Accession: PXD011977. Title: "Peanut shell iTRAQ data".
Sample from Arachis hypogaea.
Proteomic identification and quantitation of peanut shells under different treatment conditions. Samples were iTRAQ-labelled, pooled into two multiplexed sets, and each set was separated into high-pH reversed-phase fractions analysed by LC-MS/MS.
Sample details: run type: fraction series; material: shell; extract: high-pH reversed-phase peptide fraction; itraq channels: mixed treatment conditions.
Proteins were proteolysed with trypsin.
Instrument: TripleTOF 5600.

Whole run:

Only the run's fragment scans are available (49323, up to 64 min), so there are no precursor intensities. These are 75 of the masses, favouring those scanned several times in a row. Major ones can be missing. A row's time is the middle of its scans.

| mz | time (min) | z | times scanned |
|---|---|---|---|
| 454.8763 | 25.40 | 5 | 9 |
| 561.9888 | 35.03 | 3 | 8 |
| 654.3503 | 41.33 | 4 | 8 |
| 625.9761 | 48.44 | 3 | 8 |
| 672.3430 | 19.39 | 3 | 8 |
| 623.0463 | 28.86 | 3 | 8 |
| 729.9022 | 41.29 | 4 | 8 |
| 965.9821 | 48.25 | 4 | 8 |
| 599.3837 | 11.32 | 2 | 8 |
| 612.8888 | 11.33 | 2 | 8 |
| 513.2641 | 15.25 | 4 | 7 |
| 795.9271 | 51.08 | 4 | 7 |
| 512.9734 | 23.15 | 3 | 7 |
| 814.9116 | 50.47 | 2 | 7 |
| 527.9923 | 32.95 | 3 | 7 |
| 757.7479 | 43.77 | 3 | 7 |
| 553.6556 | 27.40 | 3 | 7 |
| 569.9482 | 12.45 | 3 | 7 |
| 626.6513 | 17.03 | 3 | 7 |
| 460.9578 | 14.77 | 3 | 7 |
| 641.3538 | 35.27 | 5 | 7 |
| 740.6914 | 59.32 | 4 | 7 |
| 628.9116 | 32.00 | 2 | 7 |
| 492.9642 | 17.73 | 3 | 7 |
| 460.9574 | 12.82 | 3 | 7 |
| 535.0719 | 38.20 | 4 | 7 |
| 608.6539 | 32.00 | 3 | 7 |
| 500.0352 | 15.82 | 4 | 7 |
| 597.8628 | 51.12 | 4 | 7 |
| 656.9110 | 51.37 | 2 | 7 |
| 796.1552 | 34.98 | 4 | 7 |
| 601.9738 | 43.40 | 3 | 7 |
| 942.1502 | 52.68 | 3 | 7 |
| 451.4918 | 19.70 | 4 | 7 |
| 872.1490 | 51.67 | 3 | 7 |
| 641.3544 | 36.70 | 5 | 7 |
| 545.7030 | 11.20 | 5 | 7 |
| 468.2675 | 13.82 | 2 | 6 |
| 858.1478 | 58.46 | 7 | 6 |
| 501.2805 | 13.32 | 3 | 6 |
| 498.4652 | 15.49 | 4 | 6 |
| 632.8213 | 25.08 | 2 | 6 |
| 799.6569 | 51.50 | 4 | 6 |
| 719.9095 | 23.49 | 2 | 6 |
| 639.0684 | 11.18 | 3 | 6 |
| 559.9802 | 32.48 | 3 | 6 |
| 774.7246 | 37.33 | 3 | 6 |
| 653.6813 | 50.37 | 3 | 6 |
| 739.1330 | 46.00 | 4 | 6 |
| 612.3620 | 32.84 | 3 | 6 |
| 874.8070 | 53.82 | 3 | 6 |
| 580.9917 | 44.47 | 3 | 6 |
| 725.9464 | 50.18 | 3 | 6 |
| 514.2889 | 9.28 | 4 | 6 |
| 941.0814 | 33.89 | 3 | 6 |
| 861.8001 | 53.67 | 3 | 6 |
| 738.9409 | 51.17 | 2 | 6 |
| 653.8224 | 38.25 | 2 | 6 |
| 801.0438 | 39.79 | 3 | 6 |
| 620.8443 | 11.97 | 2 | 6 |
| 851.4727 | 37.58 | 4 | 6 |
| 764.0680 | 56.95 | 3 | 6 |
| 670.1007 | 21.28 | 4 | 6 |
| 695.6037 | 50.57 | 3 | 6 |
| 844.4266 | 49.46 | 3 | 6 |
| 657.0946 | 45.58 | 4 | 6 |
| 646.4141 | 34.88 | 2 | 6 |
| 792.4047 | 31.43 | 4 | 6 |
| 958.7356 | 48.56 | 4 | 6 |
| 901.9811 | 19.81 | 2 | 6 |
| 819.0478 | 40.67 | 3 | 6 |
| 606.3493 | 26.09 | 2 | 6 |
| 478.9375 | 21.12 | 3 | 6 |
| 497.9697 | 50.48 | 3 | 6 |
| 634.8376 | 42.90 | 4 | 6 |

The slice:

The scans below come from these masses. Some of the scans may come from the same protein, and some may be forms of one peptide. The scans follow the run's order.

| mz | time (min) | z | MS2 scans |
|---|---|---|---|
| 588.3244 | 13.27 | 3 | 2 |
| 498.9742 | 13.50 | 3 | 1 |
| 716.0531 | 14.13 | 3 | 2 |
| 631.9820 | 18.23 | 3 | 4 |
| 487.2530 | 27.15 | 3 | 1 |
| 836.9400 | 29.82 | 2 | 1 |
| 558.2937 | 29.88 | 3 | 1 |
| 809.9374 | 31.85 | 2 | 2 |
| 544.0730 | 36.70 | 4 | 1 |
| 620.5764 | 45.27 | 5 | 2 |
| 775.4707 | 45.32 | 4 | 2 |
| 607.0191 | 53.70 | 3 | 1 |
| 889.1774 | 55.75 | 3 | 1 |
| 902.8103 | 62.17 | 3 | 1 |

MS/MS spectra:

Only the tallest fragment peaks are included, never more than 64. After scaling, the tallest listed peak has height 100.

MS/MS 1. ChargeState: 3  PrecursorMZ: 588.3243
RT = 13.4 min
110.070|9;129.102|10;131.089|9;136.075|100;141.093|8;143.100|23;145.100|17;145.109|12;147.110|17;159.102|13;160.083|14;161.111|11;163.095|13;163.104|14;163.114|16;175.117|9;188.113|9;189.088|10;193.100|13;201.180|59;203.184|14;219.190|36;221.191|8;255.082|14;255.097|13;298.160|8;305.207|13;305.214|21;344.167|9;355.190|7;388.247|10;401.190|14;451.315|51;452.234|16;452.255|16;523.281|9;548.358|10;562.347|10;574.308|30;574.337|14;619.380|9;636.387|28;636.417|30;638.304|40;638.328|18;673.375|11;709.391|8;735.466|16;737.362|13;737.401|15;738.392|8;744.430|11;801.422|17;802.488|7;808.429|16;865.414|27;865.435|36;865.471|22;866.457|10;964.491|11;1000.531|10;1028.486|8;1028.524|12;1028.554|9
Peaks accounted for:
136.075: immonium Y
451.315: y1
452.255: b1
523.281: b2
562.347: y2-NH3
574.308: b3-CH4SO
619.380: y3-NH3
636.387: y3
638.304: b3
673.375: b4-CH4SO
735.466: y4
737.362: b4
808.429: b5
865.435: b6
964.491: b7-CH4SO
1028.486: b7
Leading candidate: [+304.2054]-M[+15.9949]ADVAGYVGQK[+304.2054]
Match confidence: 0.99

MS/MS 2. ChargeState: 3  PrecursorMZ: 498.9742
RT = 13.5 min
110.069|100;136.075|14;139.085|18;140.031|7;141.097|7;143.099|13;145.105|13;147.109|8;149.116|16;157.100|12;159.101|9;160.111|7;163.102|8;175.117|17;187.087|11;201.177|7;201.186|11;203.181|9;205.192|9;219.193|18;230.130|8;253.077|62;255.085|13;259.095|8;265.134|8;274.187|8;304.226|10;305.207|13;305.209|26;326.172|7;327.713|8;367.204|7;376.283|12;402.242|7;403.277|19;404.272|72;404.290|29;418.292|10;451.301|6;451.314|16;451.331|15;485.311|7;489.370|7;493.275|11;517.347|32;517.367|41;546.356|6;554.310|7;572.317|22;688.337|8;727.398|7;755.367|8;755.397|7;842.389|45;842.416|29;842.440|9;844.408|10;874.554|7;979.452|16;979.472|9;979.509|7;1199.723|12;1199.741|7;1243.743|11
Peaks accounted for: nothing assigned
Leading candidate: not identified

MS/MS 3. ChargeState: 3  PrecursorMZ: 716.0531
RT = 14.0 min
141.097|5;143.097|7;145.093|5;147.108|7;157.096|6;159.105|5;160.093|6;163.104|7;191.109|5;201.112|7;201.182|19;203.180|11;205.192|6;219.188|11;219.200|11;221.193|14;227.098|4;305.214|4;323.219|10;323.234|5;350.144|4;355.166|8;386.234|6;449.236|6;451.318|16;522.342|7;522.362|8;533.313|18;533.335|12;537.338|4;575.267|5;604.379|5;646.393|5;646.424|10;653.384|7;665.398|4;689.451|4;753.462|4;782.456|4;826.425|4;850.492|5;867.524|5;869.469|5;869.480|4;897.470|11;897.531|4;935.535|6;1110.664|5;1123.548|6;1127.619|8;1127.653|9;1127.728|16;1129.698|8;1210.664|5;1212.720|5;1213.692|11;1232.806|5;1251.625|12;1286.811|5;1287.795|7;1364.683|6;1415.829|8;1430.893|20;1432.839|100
Peaks accounted for:
305.214: whole tag
449.236: b6++
451.318: y1
522.362: y2
653.384: y3
869.480: a6
897.470: b6
1123.548: b8
1251.625: b9
Leading candidate: [+304.2054]-Q[-17.0265]THGSVPEQLEMAK[+304.2054]
Match confidence: 0.30

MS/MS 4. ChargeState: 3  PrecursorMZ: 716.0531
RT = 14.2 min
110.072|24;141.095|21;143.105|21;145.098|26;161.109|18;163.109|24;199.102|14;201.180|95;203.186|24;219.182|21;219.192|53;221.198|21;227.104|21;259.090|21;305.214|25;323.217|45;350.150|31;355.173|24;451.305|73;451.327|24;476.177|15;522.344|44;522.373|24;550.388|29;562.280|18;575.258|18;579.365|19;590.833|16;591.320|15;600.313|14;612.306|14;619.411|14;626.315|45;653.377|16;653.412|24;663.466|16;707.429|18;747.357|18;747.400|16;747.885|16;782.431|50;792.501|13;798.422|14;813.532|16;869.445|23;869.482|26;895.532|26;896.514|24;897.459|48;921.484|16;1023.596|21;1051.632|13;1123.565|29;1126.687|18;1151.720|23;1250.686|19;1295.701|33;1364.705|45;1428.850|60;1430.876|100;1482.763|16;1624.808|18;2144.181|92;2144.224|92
Peaks accounted for: nothing assigned
Leading candidate: unknown

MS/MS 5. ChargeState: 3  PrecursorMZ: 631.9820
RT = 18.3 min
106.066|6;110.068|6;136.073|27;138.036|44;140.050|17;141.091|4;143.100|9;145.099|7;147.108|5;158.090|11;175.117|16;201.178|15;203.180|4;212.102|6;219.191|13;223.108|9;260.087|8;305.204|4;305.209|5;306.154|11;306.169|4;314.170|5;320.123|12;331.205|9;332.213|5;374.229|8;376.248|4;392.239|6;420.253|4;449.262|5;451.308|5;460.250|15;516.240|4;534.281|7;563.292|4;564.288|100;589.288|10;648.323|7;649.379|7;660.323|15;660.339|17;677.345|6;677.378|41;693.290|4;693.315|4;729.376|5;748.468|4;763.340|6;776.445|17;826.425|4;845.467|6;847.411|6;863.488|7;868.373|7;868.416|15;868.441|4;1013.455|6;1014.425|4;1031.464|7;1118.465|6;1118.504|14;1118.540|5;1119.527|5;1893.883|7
Peaks accounted for: nothing assigned
Leading candidate: none found

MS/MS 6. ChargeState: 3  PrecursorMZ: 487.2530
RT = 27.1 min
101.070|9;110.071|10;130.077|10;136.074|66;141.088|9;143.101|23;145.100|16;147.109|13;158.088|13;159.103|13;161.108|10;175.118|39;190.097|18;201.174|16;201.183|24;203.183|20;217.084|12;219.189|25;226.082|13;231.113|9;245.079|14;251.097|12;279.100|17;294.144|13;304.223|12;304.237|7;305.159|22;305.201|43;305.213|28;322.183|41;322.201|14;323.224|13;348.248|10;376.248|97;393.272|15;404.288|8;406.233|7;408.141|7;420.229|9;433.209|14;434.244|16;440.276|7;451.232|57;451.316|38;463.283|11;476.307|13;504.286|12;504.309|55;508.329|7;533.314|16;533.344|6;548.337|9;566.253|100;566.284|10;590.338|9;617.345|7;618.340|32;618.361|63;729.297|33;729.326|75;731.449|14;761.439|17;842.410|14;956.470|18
Peaks accounted for:
101.070: immonium Q
136.074: immonium Y
175.118: y1
217.084: DE-CO internal
245.079: DE internal
279.100: YD internal
305.159: y2-NH3
305.213: whole tag
322.183: y2
348.248: a1
376.248: b1
408.141: YDE internal
451.232: y3
476.307: a2
504.309: b2
566.253: y4
618.361: b3
729.326: y5
731.449: b4
842.410: y6
Leading candidate: [+304.2054]-AQNLYDEFR
Match confidence: 0.99

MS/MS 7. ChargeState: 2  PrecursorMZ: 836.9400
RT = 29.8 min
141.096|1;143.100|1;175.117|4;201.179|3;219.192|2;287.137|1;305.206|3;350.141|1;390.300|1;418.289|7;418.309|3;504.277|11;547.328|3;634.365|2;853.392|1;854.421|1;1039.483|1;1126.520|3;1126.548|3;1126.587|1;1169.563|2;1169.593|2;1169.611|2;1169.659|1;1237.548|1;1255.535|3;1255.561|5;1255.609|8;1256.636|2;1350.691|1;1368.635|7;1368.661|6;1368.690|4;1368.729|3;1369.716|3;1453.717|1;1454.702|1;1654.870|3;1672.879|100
Peaks accounted for:
175.117: y1
287.137: y2-NH3
390.300: a1
418.289: b1
504.277: y4
547.328: b2
634.365: b3
853.392: y7
1039.483: y9
1126.548: y10
1169.593: b8
1237.548: y11-H2O
1255.561: y11
1256.636: b9
1369.716: b10
Leading candidate: [+304.2054]-IESSVSFDSLER
Match confidence: 0.99

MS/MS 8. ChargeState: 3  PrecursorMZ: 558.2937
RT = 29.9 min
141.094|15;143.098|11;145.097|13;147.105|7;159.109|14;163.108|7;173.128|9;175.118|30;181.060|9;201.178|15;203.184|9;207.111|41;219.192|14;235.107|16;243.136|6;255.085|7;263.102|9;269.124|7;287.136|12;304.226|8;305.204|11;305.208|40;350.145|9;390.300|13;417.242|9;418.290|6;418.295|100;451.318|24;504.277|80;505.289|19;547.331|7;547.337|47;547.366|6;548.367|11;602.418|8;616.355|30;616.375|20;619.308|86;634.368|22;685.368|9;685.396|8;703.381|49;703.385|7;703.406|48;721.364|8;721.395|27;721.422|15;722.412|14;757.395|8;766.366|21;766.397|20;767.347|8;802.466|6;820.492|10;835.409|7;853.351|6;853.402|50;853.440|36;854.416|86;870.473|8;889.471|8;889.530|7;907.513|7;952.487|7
Same neutral mass as scan 7, in a different charge state and at about the same time. The peaks in common include that scan's b1, b2, b3, y1, y4 and y7.
Peaks accounted for:
175.118: y1
207.111: SF-CO internal
235.107: SF internal
263.102: FD internal
287.136: y2-NH3
390.300: a1
417.242: y3
418.295: b1
504.277: y4
547.337: b2
616.355: b3-H2O
619.308: y5
634.368: b3
703.385: b4-H2O
721.395: b4
766.366: y6
802.466: b5-H2O
835.409: y7-H2O
853.402: y7
907.513: b6
952.487: y8
Leading candidate: [+304.2054]-IESSVSFDSLER
Match confidence: 0.99

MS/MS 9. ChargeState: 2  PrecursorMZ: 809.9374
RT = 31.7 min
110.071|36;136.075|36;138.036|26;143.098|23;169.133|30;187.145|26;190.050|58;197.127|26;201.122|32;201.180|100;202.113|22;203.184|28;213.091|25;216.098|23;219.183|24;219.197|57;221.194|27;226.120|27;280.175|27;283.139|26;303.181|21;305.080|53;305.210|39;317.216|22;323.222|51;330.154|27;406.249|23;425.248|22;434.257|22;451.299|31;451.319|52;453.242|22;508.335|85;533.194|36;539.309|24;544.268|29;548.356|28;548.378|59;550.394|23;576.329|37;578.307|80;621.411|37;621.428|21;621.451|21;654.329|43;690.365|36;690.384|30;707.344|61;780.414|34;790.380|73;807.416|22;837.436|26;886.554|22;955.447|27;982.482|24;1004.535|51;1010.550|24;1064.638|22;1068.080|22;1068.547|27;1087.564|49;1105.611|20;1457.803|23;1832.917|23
Peaks accounted for:
190.050: b1
305.080: b2
305.210: whole tag
451.319: y1
533.194: b4
548.378: y2
886.554: y5
Leading candidate: [+42.0106]-M[+15.9949]DLDLSPQLPK[+304.2054]
Match confidence: 0.90

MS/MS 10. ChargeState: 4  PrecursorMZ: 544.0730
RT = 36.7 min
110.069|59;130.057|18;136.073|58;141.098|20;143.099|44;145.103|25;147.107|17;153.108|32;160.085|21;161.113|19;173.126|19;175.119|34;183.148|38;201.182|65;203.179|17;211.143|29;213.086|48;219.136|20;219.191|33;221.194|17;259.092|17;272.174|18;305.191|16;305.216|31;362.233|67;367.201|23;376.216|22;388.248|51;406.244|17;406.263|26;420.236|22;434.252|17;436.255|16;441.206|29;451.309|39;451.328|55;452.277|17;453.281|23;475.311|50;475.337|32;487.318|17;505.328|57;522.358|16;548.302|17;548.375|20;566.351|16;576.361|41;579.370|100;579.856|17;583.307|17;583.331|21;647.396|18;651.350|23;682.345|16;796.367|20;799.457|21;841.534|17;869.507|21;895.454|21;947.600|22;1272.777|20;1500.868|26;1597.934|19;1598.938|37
Peaks accounted for:
110.069: immonium H
175.119: y1
272.174: y2
305.216: whole tag
406.263: b1
487.318: b2-H2O
505.328: b2
548.302: y4-NH3
548.375: a3
576.361: b3
579.370: y10++
799.457: y14++
947.600: y8
1272.777: y11
1500.868: y13
1597.934: y14
Leading candidate: [+304.2054]-TVAPDIDPLVALVHRPR
Match confidence: 0.99

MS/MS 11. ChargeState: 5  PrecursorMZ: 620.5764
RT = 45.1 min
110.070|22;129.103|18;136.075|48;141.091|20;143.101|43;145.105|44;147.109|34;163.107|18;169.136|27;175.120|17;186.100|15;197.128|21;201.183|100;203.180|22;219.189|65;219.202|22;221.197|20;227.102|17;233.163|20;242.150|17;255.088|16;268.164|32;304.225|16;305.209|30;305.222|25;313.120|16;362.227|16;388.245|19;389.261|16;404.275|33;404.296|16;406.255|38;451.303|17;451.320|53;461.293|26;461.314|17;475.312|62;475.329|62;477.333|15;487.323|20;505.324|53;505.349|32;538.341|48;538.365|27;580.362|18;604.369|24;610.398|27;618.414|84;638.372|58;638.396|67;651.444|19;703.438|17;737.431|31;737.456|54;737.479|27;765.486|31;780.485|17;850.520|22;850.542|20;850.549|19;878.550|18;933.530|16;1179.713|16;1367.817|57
Peaks accounted for:
136.075: immonium Y
242.150: AGI internal
404.275: b1
451.320: y1
475.312: b2
580.362: y2
610.398: a3
638.372: b3
737.456: b4
850.542: b5
1367.817: y6
Leading candidate: [+304.2054]-VAYVLQGSGVAGIVLPEK[+304.2054]EEK[+304.2054]
Match confidence: 0.90
Next best: [+304.2054]-TVLFLQNDGTLK[+304.2054]PVAIELSK[+304.2054] (prob. 0.05)
Different peptides fit this precursor.

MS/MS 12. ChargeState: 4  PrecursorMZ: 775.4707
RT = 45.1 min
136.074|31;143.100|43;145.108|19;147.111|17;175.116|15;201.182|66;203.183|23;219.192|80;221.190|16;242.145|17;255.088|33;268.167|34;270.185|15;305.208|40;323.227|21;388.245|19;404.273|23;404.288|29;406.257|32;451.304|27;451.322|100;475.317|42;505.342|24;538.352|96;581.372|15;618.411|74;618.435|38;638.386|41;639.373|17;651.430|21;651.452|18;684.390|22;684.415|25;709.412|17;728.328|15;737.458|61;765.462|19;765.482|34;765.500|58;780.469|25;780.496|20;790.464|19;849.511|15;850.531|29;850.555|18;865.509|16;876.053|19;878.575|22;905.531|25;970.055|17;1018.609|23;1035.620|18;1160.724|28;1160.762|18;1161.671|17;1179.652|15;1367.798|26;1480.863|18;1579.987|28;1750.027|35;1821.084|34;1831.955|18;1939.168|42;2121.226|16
Same neutral mass as scan 11, at another charge and at about the same time. The peaks in common include that scan's b2, b3, b4, b5, y1 and y6.
Peaks accounted for:
136.074: immonium Y
404.288: b1
451.322: y1
475.317: b2
638.386: b3
684.415: y6++
709.412: y3
737.458: b4
790.464: y8++
850.531: b5
1035.620: b7
1161.671: b9-H2O
1179.652: b9
1367.798: y6
1480.863: y7
1750.027: y10
1821.084: y11
2121.226: y15
Leading candidate: [+304.2054]-VAYVLQGSGVAGIVLPEK[+304.2054]EEK[+304.2054]
Match confidence: 0.90

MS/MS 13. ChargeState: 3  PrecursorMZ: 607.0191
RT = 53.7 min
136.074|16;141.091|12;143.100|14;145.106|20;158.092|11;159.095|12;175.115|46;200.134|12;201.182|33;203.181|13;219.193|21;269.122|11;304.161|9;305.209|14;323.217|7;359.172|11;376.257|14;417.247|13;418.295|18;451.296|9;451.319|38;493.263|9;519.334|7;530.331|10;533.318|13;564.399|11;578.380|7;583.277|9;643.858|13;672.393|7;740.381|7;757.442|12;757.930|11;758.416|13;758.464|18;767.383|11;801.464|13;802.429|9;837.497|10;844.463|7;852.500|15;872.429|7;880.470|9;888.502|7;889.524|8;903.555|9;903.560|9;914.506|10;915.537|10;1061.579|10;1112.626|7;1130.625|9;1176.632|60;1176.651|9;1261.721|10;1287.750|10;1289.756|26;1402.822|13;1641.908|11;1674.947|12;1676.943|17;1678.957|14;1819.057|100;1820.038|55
Peaks accounted for:
158.092: y1-NH3
304.161: y2
359.172: LMN internal
417.247: y3
418.295: b1
530.331: y4
533.318: b2
643.858: y10++
672.393: b3-NH3
757.442: y6
888.502: y7
1112.626: y9-H2O
1130.625: y9
1176.632: b7
1402.822: b9
Leading candidate: [+304.2054]-LDRELMNLILER
Match confidence: 0.99

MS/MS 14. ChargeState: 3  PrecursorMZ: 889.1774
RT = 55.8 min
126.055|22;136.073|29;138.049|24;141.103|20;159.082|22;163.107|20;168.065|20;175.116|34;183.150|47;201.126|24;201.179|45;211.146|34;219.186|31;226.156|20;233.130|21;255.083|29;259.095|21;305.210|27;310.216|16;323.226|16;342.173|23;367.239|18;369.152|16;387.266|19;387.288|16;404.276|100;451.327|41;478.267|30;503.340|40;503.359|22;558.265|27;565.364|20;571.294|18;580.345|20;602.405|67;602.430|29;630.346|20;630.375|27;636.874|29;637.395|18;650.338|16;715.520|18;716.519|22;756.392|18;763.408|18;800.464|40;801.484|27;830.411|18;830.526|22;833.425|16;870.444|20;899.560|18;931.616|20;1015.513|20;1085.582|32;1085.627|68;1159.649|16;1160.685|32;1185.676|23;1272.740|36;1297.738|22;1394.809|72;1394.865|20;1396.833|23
Peaks accounted for:
175.116: y1
305.210: whole tag
342.173: NNL internal
387.266: y3
404.276: b1
503.340: b2
602.405: b3
630.346: y6
800.464: y8
1085.582: y11
1297.738: y13
1394.809: y14
Leading candidate: [+304.2054]-VVVLNTNNLPLVGEVGLGADLVR
Match confidence: 0.90

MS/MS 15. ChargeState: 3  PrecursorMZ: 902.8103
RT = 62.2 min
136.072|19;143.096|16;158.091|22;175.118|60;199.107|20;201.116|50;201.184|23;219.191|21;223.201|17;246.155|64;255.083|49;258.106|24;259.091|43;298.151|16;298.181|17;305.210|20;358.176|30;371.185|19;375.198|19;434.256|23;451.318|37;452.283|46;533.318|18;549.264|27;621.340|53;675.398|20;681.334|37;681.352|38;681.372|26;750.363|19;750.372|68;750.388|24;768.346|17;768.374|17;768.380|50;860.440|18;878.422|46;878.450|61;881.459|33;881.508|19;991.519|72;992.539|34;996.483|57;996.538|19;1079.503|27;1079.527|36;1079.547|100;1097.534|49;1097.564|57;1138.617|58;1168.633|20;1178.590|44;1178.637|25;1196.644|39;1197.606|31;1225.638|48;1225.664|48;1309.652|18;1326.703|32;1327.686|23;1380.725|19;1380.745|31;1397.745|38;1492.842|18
Peaks accounted for:
158.091: y1-NH3
175.118: y1
246.155: y2
258.106: QE internal
305.210: whole tag
358.176: y3-NH3
375.198: y3
452.283: b1
621.340: y5
681.352: b3
750.372: y6
768.380: b4
860.440: y7-H2O
878.450: y7
881.459: b5
991.519: y8
996.483: b6
1079.527: b7-H2O
1097.534: b7
1178.590: b8-H2O
1225.638: y10
1309.652: y11-NH3
1380.725: b10
Leading candidate: [+304.2054]-FNDSIDTVLATSFLQEFVEAR
Match confidence: 0.99

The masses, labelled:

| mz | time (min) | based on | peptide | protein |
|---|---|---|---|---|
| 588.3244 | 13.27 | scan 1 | [+304.2054]-M[+15.9949]ADVAGYVGQK[+304.2054] | Ahy_A06g029932 (or a close relative) |
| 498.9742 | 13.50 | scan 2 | not assigned | - |
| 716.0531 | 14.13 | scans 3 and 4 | [+304.2054]-Q[-17.0265]THGSVPEQLEMAK[+304.2054] (only a guess) | Ahy_A06g029932 (or a close relative), if the peptide is right |
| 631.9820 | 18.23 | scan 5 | not assigned | - |
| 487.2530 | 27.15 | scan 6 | [+304.2054]-AQNLYDEFR | 4-alpha-glucanotransferase (A0A445B5M7) |
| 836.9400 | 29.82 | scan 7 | [+304.2054]-IESSVSFDSLER | 4-alpha-glucanotransferase (A0A445B5M7) |
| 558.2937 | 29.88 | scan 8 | [+304.2054]-IESSVSFDSLER | 4-alpha-glucanotransferase (A0A445B5M7) |
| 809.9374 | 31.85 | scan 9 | [+42.0106]-M[+15.9949]DLDLSPQLPK[+304.2054] | Cupin type-1 domain-containing protein (A0A444Y8A4) |
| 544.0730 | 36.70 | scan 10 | [+304.2054]-TVAPDIDPLVALVHRPR | Arp2/3 complex 34 kDa subunit (A0A445EV25) |
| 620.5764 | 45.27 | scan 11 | [+304.2054]-VAYVLQGSGVAGIVLPEK[+304.2054]EEK[+304.2054] | Cupin type-1 domain-containing protein (A0A444Y8A4) |
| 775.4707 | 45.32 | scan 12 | [+304.2054]-VAYVLQGSGVAGIVLPEK[+304.2054]EEK[+304.2054] | Cupin type-1 domain-containing protein (A0A444Y8A4) |
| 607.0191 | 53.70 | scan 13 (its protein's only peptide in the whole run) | [+304.2054]-LDRELMNLILER | CNNM transmembrane domain-containing protein (A0A445DRN4) (rests on one peptide) |
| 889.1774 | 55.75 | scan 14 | [+304.2054]-VVVLNTNNLPLVGEVGLGADLVR | Cupin type-1 domain-containing protein (A0A444Y8A4) |
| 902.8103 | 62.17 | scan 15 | [+304.2054]-FNDSIDTVLATSFLQEFVEAR | Arp2/3 complex 34 kDa subunit (A0A445EV25) |

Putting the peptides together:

- Scans 6, 7 and 8: 2 peptides of 4-alpha-glucanotransferase (Ahy_A10g048682, A0A445B5M7). These scans cover residues 363-371 and 550-561 of its 576 residues.
- Scans 9, 11, 12 and 14: 3 peptides of Cupin type-1 domain-containing protein (Ahy_B08g094160, A0A444Y8A4). These scans cover residues 1-11, 60-80 and 207-229 of its 356 residues.
- Scans 10 and 15: 2 peptides of Arp2/3 complex 34 kDa subunit (Ahy_A01g004020, A0A445EV25). These scans cover residues 356-372 and 392-412 of its 601 residues.